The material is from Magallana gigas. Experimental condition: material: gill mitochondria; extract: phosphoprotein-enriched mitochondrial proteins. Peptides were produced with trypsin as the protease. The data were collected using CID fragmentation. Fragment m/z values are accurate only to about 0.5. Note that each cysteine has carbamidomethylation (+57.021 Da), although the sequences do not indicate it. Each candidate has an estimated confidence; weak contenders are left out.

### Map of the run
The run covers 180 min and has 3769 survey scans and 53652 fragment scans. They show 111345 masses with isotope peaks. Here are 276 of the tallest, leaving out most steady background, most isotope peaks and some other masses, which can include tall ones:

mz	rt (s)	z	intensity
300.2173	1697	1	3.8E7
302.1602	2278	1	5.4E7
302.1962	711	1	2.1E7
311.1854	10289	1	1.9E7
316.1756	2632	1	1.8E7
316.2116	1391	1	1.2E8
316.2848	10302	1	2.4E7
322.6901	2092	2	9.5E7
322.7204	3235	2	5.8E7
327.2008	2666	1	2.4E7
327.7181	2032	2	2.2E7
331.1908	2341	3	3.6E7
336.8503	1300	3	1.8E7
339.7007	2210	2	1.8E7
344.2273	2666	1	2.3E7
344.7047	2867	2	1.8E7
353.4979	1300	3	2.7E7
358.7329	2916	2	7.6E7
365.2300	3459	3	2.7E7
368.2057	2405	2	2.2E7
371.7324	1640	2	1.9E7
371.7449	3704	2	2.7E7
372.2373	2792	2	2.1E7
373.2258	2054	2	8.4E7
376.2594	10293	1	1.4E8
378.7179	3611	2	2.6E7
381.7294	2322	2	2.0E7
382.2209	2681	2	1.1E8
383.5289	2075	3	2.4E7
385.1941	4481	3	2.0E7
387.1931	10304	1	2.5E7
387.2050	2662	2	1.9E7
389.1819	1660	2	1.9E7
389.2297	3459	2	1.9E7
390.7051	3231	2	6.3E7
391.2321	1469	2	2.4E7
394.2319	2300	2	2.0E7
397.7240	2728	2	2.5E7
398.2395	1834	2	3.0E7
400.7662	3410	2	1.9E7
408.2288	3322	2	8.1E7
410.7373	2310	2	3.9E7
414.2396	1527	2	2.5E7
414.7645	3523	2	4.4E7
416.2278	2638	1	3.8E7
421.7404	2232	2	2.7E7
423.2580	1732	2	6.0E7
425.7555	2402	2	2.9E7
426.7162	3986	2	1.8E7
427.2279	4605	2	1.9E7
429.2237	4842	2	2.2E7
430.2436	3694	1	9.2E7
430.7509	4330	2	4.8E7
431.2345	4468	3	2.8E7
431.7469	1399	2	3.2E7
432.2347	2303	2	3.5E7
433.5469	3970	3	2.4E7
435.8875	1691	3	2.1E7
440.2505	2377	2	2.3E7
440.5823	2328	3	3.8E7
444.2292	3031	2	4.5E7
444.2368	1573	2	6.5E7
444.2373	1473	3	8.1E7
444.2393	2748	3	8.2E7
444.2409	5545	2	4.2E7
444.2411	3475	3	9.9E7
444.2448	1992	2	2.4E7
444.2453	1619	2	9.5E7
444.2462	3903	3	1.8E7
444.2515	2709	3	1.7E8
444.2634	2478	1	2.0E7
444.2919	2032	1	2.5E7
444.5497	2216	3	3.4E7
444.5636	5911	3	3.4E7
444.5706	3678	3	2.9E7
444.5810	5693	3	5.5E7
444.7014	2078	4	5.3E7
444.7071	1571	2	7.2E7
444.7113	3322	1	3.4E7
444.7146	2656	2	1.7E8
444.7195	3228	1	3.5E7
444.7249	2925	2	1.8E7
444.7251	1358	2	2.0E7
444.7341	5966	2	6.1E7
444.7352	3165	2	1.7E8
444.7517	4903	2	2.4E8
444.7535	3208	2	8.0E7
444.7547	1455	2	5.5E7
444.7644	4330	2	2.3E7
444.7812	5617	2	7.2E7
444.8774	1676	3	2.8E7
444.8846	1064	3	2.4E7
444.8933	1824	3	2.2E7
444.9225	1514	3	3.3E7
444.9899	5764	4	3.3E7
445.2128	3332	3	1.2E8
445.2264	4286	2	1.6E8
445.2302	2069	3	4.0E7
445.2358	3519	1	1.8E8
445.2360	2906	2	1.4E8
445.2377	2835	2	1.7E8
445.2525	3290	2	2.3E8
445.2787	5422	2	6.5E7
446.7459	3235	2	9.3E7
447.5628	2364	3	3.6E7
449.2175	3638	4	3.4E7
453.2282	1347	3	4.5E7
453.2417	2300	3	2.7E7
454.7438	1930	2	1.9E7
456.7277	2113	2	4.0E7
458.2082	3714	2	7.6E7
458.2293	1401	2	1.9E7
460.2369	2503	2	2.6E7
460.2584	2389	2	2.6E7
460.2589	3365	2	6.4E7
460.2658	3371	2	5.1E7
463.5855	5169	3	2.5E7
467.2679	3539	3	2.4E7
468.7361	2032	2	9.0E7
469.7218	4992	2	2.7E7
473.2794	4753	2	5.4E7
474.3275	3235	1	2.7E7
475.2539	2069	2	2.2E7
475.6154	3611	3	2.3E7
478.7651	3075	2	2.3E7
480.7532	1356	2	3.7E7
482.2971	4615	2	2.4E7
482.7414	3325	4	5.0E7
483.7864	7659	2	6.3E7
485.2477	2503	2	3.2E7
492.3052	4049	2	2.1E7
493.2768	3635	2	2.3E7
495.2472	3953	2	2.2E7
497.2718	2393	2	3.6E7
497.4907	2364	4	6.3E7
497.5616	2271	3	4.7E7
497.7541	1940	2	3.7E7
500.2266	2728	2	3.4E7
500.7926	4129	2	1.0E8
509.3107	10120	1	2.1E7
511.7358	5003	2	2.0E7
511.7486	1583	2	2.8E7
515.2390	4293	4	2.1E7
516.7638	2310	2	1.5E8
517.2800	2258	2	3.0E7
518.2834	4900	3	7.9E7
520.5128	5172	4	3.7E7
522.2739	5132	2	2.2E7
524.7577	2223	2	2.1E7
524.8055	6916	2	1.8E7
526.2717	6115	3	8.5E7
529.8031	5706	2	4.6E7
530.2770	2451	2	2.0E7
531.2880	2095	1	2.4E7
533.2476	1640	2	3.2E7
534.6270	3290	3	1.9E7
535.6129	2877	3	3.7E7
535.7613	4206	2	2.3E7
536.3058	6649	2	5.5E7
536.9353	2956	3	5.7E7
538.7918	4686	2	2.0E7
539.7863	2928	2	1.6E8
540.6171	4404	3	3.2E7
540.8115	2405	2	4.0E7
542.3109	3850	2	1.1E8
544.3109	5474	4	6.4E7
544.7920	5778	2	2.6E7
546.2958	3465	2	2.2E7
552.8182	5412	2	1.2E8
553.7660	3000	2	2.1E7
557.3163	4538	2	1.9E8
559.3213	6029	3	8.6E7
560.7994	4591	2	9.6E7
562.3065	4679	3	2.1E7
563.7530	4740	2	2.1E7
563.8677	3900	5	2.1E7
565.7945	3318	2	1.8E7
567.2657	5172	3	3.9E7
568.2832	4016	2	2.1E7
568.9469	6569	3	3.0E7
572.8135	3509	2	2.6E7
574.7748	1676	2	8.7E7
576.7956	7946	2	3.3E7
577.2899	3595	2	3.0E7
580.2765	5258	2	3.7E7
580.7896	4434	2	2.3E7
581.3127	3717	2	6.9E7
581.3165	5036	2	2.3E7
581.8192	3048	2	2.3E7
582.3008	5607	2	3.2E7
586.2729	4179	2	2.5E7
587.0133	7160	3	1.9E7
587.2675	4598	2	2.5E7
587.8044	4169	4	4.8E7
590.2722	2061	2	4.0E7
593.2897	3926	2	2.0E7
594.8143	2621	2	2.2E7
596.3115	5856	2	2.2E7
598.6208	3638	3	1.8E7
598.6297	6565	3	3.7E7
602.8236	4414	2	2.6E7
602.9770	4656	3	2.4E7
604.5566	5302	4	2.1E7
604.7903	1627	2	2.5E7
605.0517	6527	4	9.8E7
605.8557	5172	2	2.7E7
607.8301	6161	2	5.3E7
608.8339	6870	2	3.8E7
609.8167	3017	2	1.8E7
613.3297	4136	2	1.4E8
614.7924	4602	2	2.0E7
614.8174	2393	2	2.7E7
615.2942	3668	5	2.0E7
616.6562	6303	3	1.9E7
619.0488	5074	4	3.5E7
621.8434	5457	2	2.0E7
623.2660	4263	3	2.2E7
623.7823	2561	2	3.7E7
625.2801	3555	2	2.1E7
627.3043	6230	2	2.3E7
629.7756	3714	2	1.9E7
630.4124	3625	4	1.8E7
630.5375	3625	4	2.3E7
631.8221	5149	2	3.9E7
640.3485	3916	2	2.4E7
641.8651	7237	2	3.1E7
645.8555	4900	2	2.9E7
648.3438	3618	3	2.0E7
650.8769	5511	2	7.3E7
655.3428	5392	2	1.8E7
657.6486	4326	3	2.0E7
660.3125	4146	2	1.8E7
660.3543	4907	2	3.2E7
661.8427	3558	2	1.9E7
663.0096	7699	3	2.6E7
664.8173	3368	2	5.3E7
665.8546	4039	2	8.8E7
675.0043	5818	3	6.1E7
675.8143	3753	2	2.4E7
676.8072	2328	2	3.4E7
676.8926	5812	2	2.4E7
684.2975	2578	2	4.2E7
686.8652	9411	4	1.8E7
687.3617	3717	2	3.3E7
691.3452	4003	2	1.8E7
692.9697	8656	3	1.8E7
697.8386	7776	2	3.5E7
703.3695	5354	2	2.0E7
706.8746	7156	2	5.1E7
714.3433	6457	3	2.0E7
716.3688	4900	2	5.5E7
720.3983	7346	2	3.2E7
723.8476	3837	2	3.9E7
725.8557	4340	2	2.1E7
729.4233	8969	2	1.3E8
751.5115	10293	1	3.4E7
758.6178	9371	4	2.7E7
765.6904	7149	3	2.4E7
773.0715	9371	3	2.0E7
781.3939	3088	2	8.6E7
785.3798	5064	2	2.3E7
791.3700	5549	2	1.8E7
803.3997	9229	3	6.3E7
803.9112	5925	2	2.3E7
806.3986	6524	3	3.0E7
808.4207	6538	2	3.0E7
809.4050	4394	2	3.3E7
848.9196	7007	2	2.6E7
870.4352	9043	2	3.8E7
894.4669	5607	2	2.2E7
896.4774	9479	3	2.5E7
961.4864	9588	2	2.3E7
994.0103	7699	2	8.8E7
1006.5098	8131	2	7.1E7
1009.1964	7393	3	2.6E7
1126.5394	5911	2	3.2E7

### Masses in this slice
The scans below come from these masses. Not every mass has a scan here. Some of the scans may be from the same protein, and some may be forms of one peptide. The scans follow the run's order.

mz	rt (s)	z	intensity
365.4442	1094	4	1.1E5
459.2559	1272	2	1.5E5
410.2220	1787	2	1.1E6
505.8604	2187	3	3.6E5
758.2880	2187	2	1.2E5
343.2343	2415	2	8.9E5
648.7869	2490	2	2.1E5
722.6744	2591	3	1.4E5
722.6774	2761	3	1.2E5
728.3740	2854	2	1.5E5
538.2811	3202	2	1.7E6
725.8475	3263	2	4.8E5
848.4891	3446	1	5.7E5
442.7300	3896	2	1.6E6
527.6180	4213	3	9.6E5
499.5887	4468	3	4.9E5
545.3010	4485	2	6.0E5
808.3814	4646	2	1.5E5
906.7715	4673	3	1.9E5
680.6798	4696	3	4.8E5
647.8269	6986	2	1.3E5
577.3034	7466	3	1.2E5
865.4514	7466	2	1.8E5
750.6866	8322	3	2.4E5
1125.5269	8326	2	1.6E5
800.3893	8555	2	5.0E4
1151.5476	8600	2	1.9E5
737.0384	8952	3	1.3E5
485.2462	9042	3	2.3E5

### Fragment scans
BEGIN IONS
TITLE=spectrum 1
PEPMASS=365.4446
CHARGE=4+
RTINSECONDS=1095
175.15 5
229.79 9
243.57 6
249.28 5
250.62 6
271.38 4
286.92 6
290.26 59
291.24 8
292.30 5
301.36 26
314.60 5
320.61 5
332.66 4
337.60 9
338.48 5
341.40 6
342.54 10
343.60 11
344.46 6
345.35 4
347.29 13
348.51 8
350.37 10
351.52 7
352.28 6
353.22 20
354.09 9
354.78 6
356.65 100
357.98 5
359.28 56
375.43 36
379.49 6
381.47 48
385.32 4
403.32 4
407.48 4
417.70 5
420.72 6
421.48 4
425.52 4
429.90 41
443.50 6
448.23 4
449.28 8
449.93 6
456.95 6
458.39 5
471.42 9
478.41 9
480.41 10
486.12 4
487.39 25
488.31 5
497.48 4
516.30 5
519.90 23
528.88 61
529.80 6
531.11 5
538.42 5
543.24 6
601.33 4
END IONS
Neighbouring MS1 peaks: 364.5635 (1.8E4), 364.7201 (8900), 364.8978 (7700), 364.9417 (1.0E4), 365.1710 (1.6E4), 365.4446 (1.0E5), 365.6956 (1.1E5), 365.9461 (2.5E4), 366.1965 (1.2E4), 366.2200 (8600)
Matched peaks: y_1 (175.15), y_2 (290.26), y_3 (403.32), y_7++ (429.90), y_8++ (487.39), y_9+++ (359.28), y_11+++ (449.28), b_5 (601.33), b_5++ (301.36), b_8++ (480.41), b_9++ (528.88), y_8-H2O++ (478.41), b_8-H2O++ (471.42), b_9-H2O++ (519.90)
Hits: {"IRDTDTKEPIDR": "99%"}
From: TrmE-type G domain-containing protein (A0A8W8HMQ1, Magallana gigas)

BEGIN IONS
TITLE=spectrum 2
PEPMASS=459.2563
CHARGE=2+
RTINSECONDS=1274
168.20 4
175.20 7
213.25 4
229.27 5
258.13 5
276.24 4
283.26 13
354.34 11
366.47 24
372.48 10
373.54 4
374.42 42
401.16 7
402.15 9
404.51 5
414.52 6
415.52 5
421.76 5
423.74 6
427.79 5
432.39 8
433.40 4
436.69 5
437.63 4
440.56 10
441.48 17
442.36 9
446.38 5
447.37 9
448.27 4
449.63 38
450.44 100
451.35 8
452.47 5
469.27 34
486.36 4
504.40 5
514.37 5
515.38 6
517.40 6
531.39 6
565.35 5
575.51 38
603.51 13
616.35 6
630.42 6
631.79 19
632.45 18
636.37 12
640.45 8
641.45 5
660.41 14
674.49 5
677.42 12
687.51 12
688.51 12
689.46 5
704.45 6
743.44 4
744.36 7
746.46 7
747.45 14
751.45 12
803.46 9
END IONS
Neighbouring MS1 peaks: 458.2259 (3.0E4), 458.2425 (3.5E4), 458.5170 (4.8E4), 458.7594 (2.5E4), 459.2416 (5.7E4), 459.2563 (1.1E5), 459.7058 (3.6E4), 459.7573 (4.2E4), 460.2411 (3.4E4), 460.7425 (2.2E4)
Matched peaks: none
Hits: none found

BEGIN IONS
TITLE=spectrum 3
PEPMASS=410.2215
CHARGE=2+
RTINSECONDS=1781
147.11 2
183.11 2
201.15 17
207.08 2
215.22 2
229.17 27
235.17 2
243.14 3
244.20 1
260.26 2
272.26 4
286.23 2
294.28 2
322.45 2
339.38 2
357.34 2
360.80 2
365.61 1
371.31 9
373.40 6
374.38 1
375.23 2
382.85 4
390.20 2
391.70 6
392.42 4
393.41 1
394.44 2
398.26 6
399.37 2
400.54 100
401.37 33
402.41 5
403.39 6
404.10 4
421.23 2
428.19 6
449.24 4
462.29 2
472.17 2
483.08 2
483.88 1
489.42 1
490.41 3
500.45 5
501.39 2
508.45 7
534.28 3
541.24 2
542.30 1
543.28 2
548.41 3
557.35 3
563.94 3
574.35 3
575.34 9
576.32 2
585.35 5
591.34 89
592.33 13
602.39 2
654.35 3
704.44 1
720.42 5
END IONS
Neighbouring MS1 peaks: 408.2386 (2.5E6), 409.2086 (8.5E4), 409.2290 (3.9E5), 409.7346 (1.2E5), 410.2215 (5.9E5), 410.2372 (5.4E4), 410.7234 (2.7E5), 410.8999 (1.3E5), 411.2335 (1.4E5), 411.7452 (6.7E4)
Matched peaks: y_2 (272.26), y_3 (371.31), y_4 (534.28), y_5 (591.34), y_6 (720.42), y_6++ (360.80), b_2 (229.17), b_3 (286.23), b_4 (449.24), b_5 (548.41), y_5-NH3 (574.35), a_2 (201.15), a_4 (421.23), y_5 13C (592.33)
Hits: {"VEGYVPR": "98%"}
From: Tyrosine-protein kinase (A0A8W8L0R2, Magallana gigas)

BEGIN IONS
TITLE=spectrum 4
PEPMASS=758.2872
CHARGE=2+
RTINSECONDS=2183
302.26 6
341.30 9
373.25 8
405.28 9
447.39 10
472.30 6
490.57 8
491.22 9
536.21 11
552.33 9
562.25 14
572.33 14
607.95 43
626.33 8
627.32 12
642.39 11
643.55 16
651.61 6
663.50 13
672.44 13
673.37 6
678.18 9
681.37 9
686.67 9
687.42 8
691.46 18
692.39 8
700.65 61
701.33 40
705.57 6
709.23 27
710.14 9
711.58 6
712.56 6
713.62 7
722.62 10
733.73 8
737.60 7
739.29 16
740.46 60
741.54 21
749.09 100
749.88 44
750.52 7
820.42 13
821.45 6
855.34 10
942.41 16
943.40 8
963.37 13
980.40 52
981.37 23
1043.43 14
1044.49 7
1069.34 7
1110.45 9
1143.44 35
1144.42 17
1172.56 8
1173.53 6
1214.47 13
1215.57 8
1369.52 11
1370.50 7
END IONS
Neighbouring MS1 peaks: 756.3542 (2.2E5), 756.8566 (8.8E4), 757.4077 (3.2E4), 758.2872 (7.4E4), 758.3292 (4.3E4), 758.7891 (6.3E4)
Matched peaks: y_3 (447.39), y_4 (562.25), y_5 (691.46), y_6 (820.42), y_7 (980.40), y_8 (1143.44), y_8++ (572.33), y_9 (1214.47), y_9++ (607.95), y_10++ (672.44), y_11++ (700.65), b_3 (302.26), b_4 (373.25), b_5 (536.21), b_9 (1069.34), b_11 (1369.52), y_7-NH3 (963.37), b_6-H2O (678.18), p-H2O++ (749.09), y_5 13C (692.39), y_6 13C (821.45), y_7 13C (981.37), y_8 13C (1144.42), y_9 13C (1215.57), b_11 13C (1370.50)
Hits: {"DGEAYCEEDYHK": "99%"}
From: Paxillin (CGI_10022346, K1QUU3, Magallana gigas)

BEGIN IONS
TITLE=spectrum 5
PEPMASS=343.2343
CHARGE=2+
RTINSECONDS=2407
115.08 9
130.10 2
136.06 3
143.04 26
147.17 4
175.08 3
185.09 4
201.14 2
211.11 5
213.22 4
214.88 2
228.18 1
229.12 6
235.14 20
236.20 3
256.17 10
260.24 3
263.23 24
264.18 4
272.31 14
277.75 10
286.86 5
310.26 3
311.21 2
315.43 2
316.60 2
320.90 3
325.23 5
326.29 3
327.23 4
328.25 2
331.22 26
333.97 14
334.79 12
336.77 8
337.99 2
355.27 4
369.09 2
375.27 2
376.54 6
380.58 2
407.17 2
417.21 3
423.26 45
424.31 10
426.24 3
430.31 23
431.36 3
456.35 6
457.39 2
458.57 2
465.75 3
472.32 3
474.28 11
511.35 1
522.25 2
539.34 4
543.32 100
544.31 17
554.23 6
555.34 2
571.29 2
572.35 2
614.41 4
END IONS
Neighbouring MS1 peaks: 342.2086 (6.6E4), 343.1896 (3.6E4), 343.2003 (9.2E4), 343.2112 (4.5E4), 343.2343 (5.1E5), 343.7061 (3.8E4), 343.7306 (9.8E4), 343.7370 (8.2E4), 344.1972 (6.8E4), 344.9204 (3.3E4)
Matched peaks: y_1 (147.17), y_2 (260.24), y_3 (331.22), y_4 (430.31), y_5 (543.32), y_5++ (272.31), y_6 (614.41), b_2 (143.04), b_3 (256.17), b_4 (355.27), b_5 (426.24), b_6 (539.34), a_2 (115.08), a_4 (327.23), y_4 13C (431.36), y_5 13C (544.31)
Hits: {"AALVALK": "99%"}
From: Macro domain-containing protein (A0A8W8I2N7, Magallana gigas)

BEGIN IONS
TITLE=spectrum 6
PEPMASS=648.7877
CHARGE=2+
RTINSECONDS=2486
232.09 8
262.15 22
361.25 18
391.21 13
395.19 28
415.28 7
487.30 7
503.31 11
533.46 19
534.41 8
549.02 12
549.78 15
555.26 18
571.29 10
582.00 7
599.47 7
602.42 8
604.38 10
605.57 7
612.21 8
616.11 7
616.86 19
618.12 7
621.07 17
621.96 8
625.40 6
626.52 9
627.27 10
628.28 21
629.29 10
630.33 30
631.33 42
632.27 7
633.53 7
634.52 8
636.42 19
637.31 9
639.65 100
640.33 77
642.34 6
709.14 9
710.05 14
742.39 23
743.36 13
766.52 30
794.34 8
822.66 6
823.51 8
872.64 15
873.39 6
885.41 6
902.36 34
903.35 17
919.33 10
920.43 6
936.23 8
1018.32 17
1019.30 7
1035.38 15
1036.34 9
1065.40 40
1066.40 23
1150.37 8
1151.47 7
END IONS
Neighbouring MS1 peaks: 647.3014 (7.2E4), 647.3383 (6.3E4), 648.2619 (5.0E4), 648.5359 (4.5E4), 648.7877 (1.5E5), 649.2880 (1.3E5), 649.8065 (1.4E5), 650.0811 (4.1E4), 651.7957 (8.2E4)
Matched peaks: y_2 (262.15), y_3 (361.25), y_5 (571.29), y_6 (628.28), y_7 (742.39), y_8 (902.36), y_9 (1065.40), y_9++ (533.46), b_2 (232.09), b_3 (395.19), b_4 (555.26), b_7 (823.51), b_8 (936.23), b_9 (1035.38), b_10 (1150.37), y_8-NH3 (885.41), b_6-NH3 (709.14), b_8-NH3 (919.33), b_9-NH3 (1018.32), p-H2O++ (639.65), y_6 13C (629.29), y_7 13C (743.36), y_8 13C (903.35), b_8-NH3 13C (920.43), b_9-NH3 13C (1019.30), b_9 13C (1036.34), y_9 13C (1066.40), b_10 13C (1151.47)
Hits: {"CAYCNGPIVDK": "99%"}
From: Paxillin (CGI_10022346, K1QUU3, Magallana gigas)

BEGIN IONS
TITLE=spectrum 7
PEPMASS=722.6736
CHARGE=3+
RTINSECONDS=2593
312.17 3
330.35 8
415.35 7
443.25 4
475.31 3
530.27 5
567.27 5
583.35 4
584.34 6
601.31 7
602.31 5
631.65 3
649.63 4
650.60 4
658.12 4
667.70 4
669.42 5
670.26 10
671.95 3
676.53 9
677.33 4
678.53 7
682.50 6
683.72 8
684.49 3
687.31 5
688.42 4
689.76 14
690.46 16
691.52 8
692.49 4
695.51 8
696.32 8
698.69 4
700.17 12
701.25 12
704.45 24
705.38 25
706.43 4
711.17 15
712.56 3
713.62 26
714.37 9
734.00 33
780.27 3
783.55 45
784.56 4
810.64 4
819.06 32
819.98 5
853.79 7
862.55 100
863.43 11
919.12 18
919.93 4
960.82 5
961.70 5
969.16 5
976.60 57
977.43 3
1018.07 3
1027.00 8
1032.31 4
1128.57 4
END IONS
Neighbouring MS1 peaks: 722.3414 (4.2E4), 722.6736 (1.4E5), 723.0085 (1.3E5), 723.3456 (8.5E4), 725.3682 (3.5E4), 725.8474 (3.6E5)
Matched peaks: y_14++ (734.00), y_15++ (783.55), y_16++ (819.06), y_17++ (862.55), y_18++ (919.12), y_19++ (976.60), y_20++ (1027.00), b_3 (330.35), b_4 (443.25), b_5 (530.27), b_6 (601.31), b_7 (700.17), b_3-H2O (312.17), b_6-H2O (583.35)
Hits: {"LTDISAVNGETDSKTGN[Deamidated]SNNK": "30%", "LTDISAVNGETDSKTGNSNN[Deamidated]K": "30%", "LTDISAVNGETDSKTGNSN[Deamidated]NK": "25%"}
The site of the modification is ambiguous.
From: Tyrosine-protein kinase (A0A8W8L0R2, Magallana gigas)

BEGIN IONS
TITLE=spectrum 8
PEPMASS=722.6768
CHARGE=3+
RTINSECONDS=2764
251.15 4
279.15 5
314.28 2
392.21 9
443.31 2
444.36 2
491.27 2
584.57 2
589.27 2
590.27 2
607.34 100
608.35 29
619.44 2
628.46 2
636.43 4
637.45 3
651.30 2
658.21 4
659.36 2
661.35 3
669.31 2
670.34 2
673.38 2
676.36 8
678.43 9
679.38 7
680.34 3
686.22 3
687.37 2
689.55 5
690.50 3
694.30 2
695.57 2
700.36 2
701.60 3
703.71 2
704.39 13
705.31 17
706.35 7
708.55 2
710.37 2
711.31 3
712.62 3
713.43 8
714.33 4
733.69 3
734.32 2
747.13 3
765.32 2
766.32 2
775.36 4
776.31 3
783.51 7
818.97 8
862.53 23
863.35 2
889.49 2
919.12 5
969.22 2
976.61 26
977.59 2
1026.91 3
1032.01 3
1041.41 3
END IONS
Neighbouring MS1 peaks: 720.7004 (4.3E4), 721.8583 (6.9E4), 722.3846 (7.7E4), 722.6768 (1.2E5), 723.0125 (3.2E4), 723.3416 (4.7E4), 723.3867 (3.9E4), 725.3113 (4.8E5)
Matched peaks: y_13++ (676.36), y_15++ (783.51), y_16++ (818.97), y_18++ (919.12), y_19++ (976.61), y_18-H2O+++ or y_18-NH3+++ (607.34), y_8 or y_17++ (862.53)
Hits: {"LTDISAVN[Deamidated]GETDSKTGNSNNK": "60%", "LTDISAVNGETDSKTGN[Deamidated]SNNK": "15%", "LTDISAVNGETDSKTGNSNN[Deamidated]K": "10%", "LTDISAVNGETDSKTGNSN[Deamidated]NK": "10%"}
The site of the modification is ambiguous.
From: Tyrosine-protein kinase (A0A8W8L0R2, Magallana gigas)

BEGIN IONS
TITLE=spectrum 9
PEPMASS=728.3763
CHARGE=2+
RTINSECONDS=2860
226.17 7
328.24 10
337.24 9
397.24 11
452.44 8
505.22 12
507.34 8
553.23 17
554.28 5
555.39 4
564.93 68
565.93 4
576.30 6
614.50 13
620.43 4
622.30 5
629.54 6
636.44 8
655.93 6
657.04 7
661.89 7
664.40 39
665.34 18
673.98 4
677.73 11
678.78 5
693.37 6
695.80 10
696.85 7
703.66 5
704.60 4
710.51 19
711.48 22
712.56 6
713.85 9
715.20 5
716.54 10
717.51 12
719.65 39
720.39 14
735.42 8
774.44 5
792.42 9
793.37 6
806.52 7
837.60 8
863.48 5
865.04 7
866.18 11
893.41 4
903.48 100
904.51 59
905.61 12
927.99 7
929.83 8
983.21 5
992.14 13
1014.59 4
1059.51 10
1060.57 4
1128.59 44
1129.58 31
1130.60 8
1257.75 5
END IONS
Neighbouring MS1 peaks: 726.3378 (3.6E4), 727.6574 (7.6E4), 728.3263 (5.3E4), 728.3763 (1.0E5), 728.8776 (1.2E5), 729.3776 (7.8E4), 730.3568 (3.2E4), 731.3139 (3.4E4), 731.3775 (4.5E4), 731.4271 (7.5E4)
Matched peaks: y_3 (397.24), y_6 (664.40), y_7 (735.42), y_8 (806.52), y_9 (903.48), y_9++ (452.44), y_11 (1128.59), y_11++ (564.93), y_12 (1257.75), y_12++ (629.54), y_13++ (677.73), b_3 (328.24), b_5 (553.23), b_8 (792.42), b_11 (1059.51), y_10-NH3 (1014.59), b_8-H2O (774.44), a_6 (622.30), a_7 (693.37), p-H2O++ (719.65), b_5 13C (554.28), y_6 13C (665.34), b_8 13C (793.37), y_9 13C (904.51), b_11 13C (1060.57), y_11 13C (1129.58)
Hits: {"TPEPQPAAPAVSYK": "99%"}
From: Tyrosine-protein kinase (A0A8W8L0R2, Magallana gigas)

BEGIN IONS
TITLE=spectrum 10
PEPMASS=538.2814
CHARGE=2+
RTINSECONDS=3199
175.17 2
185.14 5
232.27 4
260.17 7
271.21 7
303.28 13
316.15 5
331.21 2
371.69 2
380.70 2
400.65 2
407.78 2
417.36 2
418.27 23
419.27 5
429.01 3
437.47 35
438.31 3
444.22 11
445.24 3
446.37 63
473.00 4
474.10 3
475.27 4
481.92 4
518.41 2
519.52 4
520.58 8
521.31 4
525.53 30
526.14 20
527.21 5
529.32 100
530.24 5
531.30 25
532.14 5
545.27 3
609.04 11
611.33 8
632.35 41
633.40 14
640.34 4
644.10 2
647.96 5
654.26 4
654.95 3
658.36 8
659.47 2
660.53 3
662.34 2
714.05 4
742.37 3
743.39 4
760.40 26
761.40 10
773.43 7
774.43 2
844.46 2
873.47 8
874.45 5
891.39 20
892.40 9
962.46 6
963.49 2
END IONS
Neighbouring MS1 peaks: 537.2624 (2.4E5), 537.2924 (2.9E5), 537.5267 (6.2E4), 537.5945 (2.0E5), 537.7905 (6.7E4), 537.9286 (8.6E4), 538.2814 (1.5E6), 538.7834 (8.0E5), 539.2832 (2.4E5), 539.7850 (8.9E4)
Matched peaks: y_1 (175.17), y_2 (232.27), y_3 (303.28), y_4 (418.27), y_5 (531.30), y_6 (632.35), y_7 (760.40), y_7++ (380.70), y_8 (891.39), y_8++ (446.37), y_9 (962.46), b_2 (185.14), b_3 (316.15), b_4 (444.22), b_5 (545.27), b_6 (658.36), b_7 (773.43), b_8 (844.46), y_7-H2O (742.37), y_7-NH3 (743.39), y_8-H2O++ (437.47), b_6-H2O (640.34), p-H2O++ (529.32), y_4 13C (419.27), b_4 13C (445.24), y_5 13C (532.14), y_6 13C (633.40), b_6 13C (659.47), y_7 13C (761.40), b_7 13C (774.43), y_8 13C (892.40), y_9 13C (963.49)
Hits: {"IAMQTLDAGR": "99%"}
From: Short-chain specific acyl-CoA dehydrogenase, mitochondrial (CGI_10025345, K1QSA2, Magallana gigas)

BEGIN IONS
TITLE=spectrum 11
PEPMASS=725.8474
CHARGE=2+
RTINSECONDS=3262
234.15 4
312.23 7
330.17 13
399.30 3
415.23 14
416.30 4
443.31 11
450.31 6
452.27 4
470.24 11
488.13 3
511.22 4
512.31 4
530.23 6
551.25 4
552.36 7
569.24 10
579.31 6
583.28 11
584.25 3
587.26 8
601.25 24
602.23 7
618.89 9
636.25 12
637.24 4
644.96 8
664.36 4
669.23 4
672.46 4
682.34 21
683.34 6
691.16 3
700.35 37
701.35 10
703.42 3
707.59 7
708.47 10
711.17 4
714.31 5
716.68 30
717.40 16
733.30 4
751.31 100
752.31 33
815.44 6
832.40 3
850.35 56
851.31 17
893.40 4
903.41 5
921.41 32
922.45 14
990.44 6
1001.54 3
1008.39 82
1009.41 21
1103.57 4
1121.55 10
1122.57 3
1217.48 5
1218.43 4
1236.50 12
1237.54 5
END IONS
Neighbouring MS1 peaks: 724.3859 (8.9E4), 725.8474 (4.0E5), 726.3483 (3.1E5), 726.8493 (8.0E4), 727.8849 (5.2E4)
Matched peaks: y_2 (234.15), y_4 (450.31), y_5 (579.31), y_6 (636.25), y_7 (751.31), y_8 (850.35), y_9 (921.41), y_10 (1008.39), y_11 (1121.55), y_12 (1236.50), y_12++ (618.89), b_3 (330.17), b_4 (443.31), b_5 (530.23), b_6 (601.25), b_7 (700.35), b_8 (815.44), b_10 (1001.54), b_12 (1217.48), y_7-H2O (733.30), y_8-H2O (832.40), y_9-H2O (903.41), y_10-H2O (990.44), y_11-H2O (1103.57), b_3-H2O (312.23), b_5-H2O (512.31), b_6-H2O (583.28), b_7-H2O (682.34), a_4 (415.23), a_7 (672.46), p-H2O++ (716.68), b_6 13C (602.23), y_6 13C (637.24), b_7-H2O 13C (683.34), b_7 13C (701.35), y_7 13C (752.31), y_8 13C (851.31), y_9 13C (922.45), y_10 13C (1009.41), y_11 13C (1122.57), y_12 13C (1237.54)
Hits: {"LTDISAVN[Deamidated]GETDSK": "99%"}
From: Tyrosine-protein kinase (A0A8W8L0R2, Magallana gigas)

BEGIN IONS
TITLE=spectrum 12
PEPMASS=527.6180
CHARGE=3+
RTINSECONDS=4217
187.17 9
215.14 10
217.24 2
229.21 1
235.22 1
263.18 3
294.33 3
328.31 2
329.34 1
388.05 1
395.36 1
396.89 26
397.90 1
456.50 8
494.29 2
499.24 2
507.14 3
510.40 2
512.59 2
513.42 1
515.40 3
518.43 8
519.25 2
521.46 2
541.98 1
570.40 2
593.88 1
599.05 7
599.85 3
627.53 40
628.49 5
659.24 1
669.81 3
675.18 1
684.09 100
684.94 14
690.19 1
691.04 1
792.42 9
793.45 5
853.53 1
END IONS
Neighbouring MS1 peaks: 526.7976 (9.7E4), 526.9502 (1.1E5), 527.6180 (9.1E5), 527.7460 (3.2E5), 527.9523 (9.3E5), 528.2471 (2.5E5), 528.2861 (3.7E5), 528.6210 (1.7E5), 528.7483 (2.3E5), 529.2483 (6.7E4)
Matched peaks: y_5++ (217.24), y_14++ (599.05), y_15++ (627.53), y_16++ (684.09), y_16+++ (456.50), b_2 (215.14), a_2 or y_2-NH3 (187.17)
Hits: {"TLLGGGGVDGAIHSAAGK": "90%"}
From: Macro domain-containing protein (A0A8W8I2N7, Magallana gigas)

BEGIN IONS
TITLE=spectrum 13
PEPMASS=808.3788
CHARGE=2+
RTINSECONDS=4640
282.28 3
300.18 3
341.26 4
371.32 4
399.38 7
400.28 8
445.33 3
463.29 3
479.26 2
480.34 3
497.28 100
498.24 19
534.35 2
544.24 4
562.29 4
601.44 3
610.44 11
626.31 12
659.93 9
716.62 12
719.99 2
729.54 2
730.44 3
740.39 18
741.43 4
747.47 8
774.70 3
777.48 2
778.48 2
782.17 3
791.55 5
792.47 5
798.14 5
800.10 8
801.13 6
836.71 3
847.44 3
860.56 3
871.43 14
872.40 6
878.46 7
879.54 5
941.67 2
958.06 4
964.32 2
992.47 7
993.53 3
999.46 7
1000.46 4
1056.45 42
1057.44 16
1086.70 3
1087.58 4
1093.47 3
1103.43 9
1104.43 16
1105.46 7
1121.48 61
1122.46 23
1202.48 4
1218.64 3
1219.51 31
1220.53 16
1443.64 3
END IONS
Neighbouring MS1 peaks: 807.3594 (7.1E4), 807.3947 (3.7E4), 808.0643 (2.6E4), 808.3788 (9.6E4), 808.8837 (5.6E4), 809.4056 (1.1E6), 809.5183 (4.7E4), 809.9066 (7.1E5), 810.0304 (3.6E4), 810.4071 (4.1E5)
Matched peaks: none
Hits: unassigned

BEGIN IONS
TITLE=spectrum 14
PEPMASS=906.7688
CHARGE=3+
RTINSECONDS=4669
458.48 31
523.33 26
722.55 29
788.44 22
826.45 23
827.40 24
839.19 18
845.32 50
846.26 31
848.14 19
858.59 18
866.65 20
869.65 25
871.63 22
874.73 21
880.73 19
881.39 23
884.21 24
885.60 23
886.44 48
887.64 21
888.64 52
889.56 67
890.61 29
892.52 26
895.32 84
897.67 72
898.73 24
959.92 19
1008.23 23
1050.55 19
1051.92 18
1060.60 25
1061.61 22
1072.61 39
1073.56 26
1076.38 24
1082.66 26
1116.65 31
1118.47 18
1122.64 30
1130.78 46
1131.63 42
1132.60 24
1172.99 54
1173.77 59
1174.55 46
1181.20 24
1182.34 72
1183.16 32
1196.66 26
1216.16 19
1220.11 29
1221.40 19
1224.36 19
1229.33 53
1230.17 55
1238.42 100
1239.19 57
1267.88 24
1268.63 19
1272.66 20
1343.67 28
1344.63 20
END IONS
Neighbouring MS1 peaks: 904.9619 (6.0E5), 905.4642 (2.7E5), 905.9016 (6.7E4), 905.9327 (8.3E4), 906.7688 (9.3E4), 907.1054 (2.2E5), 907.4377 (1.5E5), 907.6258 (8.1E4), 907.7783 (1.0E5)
Matched peaks: y_4 (458.48), y_16++ (869.65), y_19++ (1076.38), y_21++ (1182.34), y_23++ (1267.88), b_10 (1082.66), b_11 (1196.66), b_21++ (1130.78), b_23++ (1238.42)
Hits: {"ALGNPDHEFTNYGTGNKDTLDTIPK": "99%"}
From: Insulin-degrading enzyme (A0A8W8IQI0, Magallana gigas)

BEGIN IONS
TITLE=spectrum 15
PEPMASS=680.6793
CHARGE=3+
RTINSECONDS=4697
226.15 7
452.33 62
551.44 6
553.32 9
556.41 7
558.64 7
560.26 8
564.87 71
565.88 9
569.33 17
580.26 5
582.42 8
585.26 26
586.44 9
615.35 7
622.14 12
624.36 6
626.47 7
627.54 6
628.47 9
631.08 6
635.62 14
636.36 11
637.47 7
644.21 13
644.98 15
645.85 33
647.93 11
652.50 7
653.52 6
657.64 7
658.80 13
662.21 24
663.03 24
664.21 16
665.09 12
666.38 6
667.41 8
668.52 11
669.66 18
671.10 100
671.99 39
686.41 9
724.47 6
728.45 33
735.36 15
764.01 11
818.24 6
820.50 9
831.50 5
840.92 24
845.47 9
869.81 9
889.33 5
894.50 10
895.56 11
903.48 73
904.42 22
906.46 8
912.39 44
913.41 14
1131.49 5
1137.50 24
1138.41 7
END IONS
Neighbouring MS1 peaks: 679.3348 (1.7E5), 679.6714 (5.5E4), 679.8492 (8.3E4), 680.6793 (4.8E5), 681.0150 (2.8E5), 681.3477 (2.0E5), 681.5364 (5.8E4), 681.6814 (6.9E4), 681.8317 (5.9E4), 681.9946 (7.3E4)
Compared with scan 9, the neutral mass is about 584.28 Da heavier. Shared peaks include that scan's y_7, y_9, y_9++ and y_11++. Shifted by that mass: scan 9's b_3 to 912.39 (b_9 here), b_5 to 1137.50 (b_11 here).
Matched peaks: y_7 (735.36), y_9 (903.48), y_9++ (452.33), y_11++ (564.87), y_14++ (728.45), y_16++ (820.50), b_6 (585.26), b_7 (686.41), b_9 (912.39), b_11 (1137.50), b_11++ (569.33), b_11-H2O++ (560.26), y_15++ or b_16-H2O++ (764.01), b_6 13C (586.44), y_9 13C (904.42), b_9 13C (913.41), b_11 13C (1138.41)
Hits: {"DPTSLATPEPQPAAPAVSYK": "90%"}
From: Tyrosine-protein kinase (A0A8W8L0R2, Magallana gigas)

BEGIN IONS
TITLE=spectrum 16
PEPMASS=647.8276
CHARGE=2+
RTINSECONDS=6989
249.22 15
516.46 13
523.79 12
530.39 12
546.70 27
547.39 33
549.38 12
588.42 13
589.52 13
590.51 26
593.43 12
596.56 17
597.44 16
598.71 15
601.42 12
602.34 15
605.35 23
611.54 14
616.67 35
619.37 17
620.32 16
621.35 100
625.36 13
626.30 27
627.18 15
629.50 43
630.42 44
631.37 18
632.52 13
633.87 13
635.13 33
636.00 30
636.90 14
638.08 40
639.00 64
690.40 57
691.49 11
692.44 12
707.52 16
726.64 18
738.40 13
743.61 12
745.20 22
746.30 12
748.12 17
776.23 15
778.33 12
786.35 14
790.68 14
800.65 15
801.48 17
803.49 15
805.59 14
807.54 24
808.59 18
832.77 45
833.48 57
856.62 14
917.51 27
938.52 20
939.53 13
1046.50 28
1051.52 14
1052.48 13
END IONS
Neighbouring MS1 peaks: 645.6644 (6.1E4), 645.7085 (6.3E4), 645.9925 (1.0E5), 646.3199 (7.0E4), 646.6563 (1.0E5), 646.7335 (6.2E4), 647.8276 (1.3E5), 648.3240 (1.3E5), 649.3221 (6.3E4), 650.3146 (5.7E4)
Matched peaks: y_4 (530.39), y_5 (690.40), y_6 (803.49), y_7 (917.51), y_8 (1046.50), y_8++ (523.79), b_2 (249.22), b_5 (605.35), p-H2O++ (639.00), y_5 13C (691.49)
Hits: {"TFENICELLR": "99%"}
From: CCA tRNA nucleotidyltransferase 1, mitochondrial (A0A8W8ID97, Magallana gigas)

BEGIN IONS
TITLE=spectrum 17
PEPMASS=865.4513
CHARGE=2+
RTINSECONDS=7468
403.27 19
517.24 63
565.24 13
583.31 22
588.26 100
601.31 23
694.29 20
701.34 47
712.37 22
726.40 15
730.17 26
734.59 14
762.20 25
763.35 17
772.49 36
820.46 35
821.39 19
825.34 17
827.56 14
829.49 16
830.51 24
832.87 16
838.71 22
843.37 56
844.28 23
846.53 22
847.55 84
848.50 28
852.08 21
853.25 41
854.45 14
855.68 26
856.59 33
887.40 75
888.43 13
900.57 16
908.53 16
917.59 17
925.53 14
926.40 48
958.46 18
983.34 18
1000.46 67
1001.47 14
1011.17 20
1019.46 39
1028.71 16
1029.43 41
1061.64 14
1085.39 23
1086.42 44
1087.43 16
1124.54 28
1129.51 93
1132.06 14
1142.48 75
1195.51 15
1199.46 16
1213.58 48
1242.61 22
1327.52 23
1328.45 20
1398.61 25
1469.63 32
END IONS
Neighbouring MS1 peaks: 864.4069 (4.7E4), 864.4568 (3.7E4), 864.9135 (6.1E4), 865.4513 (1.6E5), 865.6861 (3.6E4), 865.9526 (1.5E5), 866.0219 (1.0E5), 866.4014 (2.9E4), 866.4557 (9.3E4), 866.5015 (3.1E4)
Matched peaks: y_4 (403.27), y_5 (517.24), y_6 (588.26), y_7 (701.34), y_8 (772.49), y_9 (887.40), y_10 (1000.46), y_11 (1129.51), y_11++ (565.24), y_12 (1242.61), b_6 (601.31), b_7 (730.17), b_8 (843.37), b_9 (958.46), b_10 (1029.43), b_11 (1142.48), b_12 (1213.58), b_13 (1327.52), b_14 (1398.61), b_15 (1469.63), b_6-H2O (583.31), b_7-H2O (712.37), b_8-H2O (825.34), b_11-H2O (1124.54), b_12-H2O (1195.51), p-H2O++ (856.59), b_8 13C (844.28), y_9 13C (888.43), y_10 13C (1001.47), b_13 13C (1328.45)
Hits: {"GDITTLEIDAIANAANK": "99%"}
From: Macro domain-containing protein (A0A8W8I2N7, Magallana gigas)

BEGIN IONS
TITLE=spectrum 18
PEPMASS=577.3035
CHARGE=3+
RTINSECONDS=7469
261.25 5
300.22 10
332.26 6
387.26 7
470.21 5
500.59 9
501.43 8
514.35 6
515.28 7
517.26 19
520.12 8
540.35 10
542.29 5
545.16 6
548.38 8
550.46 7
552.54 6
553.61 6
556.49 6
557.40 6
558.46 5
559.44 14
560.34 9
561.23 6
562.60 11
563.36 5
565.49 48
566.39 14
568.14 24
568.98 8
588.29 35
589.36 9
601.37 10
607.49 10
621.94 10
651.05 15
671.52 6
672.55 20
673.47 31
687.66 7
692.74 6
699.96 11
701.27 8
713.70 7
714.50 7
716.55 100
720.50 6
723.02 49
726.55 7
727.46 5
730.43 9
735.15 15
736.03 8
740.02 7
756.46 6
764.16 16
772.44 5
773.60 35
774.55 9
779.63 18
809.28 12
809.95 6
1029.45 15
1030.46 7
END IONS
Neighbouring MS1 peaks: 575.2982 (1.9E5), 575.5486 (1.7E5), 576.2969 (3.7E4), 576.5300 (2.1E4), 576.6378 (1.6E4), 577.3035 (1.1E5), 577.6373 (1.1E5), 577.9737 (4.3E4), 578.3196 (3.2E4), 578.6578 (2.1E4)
Same neutral mass as scan 17, at another charge and at about the same time. The peaks in common include scan 17's b_6, b_7, b_10, y_5, y_6, y_7, y_8 and y_11++.
Matched peaks: y_2 (261.25), y_3 (332.26), y_5 (517.26), y_6 (588.29), y_7 (701.27), y_8 (772.44), y_10++ (500.59), y_11++ (565.49), y_12++ (621.94), y_13++ (672.55), y_14++ (723.02), y_15++ (779.63), b_4 (387.26), b_6 (601.37), b_7 (730.43), b_10 (1029.45), b_10++ (515.28), b_12++ (607.49), b_14++ (699.96), b_5-H2O (470.21), y_6 13C (589.36), b_10 13C (1030.46)
Hits: {"GDITTLEIDAIANAANK": "99%"}
From: Macro domain-containing protein (A0A8W8I2N7, Magallana gigas)

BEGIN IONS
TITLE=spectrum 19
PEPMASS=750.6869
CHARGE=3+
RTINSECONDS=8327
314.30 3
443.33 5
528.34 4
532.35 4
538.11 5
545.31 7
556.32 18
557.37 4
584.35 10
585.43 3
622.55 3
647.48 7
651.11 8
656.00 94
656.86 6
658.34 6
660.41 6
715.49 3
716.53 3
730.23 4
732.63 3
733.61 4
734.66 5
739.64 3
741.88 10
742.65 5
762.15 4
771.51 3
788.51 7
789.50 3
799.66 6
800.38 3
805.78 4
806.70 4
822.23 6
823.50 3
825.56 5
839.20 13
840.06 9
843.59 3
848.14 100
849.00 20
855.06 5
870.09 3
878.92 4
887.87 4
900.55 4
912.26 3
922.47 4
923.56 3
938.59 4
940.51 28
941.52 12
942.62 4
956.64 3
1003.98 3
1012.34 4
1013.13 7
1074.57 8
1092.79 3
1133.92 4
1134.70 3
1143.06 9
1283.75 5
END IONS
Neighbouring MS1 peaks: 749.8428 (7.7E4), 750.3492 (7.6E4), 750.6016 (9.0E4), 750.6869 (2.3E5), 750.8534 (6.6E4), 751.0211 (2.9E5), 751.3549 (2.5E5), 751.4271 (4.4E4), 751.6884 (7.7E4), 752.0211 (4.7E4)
Matched peaks: y_4 (532.35), y_5 (660.41), y_6 (788.51), y_10++ (656.00), y_12++ (799.66), y_13++ (848.14), b_5 (556.32), b_8 (940.51), y_13-H2O++ (839.20), b_8-H2O (922.47), a_3 (314.30), b_5 13C (557.37), y_6 13C (789.50), b_8-H2O 13C (923.56), b_8 13C (941.52)
Hits: {"LLDDVPTWPDFYQQNENR": "90%"}
From: Macro domain-containing protein (A0A8W8I2N7, Magallana gigas)

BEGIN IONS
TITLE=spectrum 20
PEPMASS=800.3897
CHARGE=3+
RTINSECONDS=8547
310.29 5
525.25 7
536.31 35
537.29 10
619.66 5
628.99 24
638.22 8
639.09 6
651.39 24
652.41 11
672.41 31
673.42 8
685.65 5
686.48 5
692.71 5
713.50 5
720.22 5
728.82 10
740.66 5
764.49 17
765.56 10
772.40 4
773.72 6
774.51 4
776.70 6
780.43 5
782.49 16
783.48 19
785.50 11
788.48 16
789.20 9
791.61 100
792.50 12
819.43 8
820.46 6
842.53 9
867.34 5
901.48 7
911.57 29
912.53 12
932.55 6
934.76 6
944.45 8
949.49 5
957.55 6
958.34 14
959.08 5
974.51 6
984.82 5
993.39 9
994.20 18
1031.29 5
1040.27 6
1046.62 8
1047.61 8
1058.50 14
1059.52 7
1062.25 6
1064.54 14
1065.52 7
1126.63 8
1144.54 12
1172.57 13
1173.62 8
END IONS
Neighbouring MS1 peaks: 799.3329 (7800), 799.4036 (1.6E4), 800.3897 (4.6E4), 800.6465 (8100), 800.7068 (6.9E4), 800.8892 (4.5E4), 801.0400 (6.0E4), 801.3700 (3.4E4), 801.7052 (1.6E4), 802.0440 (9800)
Matched peaks: none
Hits: unidentified

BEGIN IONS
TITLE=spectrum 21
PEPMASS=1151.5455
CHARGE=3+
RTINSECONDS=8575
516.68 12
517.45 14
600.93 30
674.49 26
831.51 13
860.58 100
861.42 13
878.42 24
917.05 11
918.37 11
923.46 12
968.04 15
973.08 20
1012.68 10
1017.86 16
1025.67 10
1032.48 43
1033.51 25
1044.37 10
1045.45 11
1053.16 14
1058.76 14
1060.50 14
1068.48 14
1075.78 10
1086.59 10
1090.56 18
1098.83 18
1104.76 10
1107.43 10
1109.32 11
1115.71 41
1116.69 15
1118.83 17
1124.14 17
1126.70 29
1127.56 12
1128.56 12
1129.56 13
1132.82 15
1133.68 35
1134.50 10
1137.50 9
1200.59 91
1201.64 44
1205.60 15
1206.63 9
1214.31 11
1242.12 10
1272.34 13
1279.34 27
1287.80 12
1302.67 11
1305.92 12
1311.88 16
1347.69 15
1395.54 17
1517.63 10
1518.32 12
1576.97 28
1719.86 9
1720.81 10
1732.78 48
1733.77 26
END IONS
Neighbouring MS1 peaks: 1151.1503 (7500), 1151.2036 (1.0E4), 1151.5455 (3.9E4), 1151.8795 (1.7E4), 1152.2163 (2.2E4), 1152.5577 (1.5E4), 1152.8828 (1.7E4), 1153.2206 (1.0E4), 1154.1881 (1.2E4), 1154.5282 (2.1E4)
Matched peaks: y_9 (1032.48), y_11 (1200.59), y_11++ (600.93), y_12 (1347.69), y_12++ (674.49), y_16 (1719.86), y_16++ (860.58), y_17++ (917.05), y_20++ (1075.78), y_23++ (1214.31), y_30++ (1576.97), b_13 (1302.67), b_17 (1732.78), b_21++ (1053.16), b_22++ (1126.70), y_7 or b_9 (878.42), y_24++ or b_26++ (1287.80), y_9 13C (1033.51), y_11 13C (1201.64), y_16 13C (1720.81), b_17 13C (1733.77)
Hits: {"NNAPPPETGFGGYTSEIPFGAFPAPGPYDSQLR picked at isotope +1": "90%"}
From: PID domain-containing protein (A0A8W8K5I0, Magallana gigas)

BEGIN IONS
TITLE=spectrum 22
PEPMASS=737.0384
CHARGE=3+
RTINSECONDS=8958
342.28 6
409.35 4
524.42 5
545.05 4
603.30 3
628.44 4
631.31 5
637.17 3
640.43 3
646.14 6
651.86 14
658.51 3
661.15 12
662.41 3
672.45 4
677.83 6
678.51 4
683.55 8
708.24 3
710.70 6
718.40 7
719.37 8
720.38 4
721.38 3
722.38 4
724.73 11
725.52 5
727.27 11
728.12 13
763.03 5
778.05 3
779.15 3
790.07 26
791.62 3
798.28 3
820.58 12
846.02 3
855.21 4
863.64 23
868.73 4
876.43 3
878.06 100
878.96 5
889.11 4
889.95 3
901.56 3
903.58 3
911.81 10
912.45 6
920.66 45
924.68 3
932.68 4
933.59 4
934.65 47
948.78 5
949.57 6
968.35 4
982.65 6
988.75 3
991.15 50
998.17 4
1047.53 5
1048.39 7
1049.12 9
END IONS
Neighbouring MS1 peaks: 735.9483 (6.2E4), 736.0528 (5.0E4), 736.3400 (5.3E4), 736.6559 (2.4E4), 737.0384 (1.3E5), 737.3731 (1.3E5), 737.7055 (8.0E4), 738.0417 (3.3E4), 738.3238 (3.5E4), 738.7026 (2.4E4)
Matched peaks: y_11++ (628.44), y_13++ (727.27), y_14++ (763.03), y_15++ (820.58), y_16++ (878.06), y_17++ (934.65), y_18++ (991.15), y_18+++ (661.15), b_3 (342.28)
Hits: {"IDLIDDAVVETEEAEALAHR": "90%"}
From: Ras-related protein Rab-23 (A0A8W8NV76, Magallana gigas)

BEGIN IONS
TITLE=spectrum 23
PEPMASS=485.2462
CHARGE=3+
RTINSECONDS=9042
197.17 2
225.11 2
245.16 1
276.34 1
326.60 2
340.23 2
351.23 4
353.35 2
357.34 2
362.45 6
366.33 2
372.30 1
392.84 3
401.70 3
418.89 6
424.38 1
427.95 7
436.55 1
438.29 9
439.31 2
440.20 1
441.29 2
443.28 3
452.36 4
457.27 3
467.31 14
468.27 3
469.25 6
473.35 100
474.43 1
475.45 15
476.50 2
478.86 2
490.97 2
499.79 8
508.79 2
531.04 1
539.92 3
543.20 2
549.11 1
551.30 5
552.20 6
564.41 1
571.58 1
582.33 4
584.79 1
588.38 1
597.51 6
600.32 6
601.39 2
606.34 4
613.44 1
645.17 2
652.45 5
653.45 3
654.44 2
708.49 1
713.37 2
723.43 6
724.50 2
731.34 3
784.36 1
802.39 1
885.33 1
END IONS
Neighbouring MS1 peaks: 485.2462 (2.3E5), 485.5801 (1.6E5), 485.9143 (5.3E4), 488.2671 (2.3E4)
Matched peaks: y_3 (351.23), y_4 (438.29), y_5 (551.30), y_6 (652.45), y_7 (723.43), y_7++ (362.45), y_8++ (427.95), y_11++ (606.34), b_5 (600.32), b_6 (731.34), b_7++ (401.70), b_8++ (452.36), y_9-H2O++ (475.45), b_3-H2O (340.23), b_4-H2O (469.25), b_5-H2O (582.33), b_9-H2O++ (499.79), y_4 13C (439.31), b_5 13C (601.39), y_6 13C (653.45), y_7 13C (724.50)
Hits: {"ELDELMATLSGFK": "99%"}
From: Paxillin (CGI_10022346, K1QUU3, Magallana gigas)

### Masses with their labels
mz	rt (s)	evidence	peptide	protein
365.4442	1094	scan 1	IRDTDTKEPIDR	TrmE-type G domain-containing protein (A0A8W8HMQ1)
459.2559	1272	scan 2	no label	-
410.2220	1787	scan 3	VEGYVPR	Tyrosine-protein kinase (A0A8W8L0R2)
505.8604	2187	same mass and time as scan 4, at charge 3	DGEAYCEEDYHK	Paxillin (K1QUU3)
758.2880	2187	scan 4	DGEAYCEEDYHK	Paxillin (K1QUU3)
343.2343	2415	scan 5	AALVALK	Macro domain-containing protein (A0A8W8I2N7)
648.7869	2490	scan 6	CAYCNGPIVDK	Paxillin (K1QUU3)
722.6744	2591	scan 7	LTDISAVNGETDSKTGN[Deamidated]SNNK (site uncertain)	Tyrosine-protein kinase (A0A8W8L0R2)
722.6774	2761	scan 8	LTDISAVN[Deamidated]GETDSKTGNSNNK (site uncertain)	Tyrosine-protein kinase (A0A8W8L0R2)
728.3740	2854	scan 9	TPEPQPAAPAVSYK	Tyrosine-protein kinase (A0A8W8L0R2)
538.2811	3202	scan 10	IAMQTLDAGR	Short-chain specific acyl-CoA dehydrogenase, mitochondrial (K1QSA2)
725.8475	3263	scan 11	LTDISAVN[Deamidated]GETDSK	Tyrosine-protein kinase (A0A8W8L0R2)
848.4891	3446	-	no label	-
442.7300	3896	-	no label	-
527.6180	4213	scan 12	TLLGGGGVDGAIHSAAGK	Macro domain-containing protein (A0A8W8I2N7)
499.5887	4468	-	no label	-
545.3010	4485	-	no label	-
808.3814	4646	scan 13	no label	-
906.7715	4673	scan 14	ALGNPDHEFTNYGTGNKDTLDTIPK	Insulin-degrading enzyme (A0A8W8IQI0)
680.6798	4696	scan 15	DPTSLATPEPQPAAPAVSYK	Tyrosine-protein kinase (A0A8W8L0R2)
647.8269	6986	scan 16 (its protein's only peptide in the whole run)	TFENICELLR	CCA tRNA nucleotidyltransferase 1, mitochondrial (A0A8W8ID97) (rests on one peptide)
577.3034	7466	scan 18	GDITTLEIDAIANAANK	Macro domain-containing protein (A0A8W8I2N7)
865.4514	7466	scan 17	GDITTLEIDAIANAANK	Macro domain-containing protein (A0A8W8I2N7)
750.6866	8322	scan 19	LLDDVPTWPDFYQQNENR	Macro domain-containing protein (A0A8W8I2N7)
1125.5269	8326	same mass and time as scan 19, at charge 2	LLDDVPTWPDFYQQNENR	Macro domain-containing protein (A0A8W8I2N7)
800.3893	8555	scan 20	no label	-
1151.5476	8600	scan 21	NNAPPPETGFGGYTSEIPFGAFPAPGPYDSQLR picked at isotope +1	PID domain-containing protein (A0A8W8K5I0)
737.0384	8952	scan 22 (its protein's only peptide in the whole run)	IDLIDDAVVETEEAEALAHR	Ras-related protein Rab-23 (A0A8W8NV76) (rests on one peptide)
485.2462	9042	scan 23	ELDELMATLSGFK	Paxillin (K1QUU3)

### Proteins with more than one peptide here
- Scans 3, 7, 8, 9, 11 and 15: 5 peptides of Tyrosine-protein kinase (A0A8W8L0R2, Magallana gigas). These scans cover residues 15-35, 43-62 and 112-118 of its 517 residues.
- Scans 4, 6 and 23: 3 peptides of Paxillin (CGI_10022346, K1QUU3, Magallana gigas). These scans cover residues 234-246, 358-369 and 375-385 of its 549 residues.
- Scans 5, 12, 17, 18 and 19: 4 peptides of Macro domain-containing protein (A0A8W8I2N7, Magallana gigas). These scans cover residues 68-85, 114-148 and 228-234 of its 519 residues.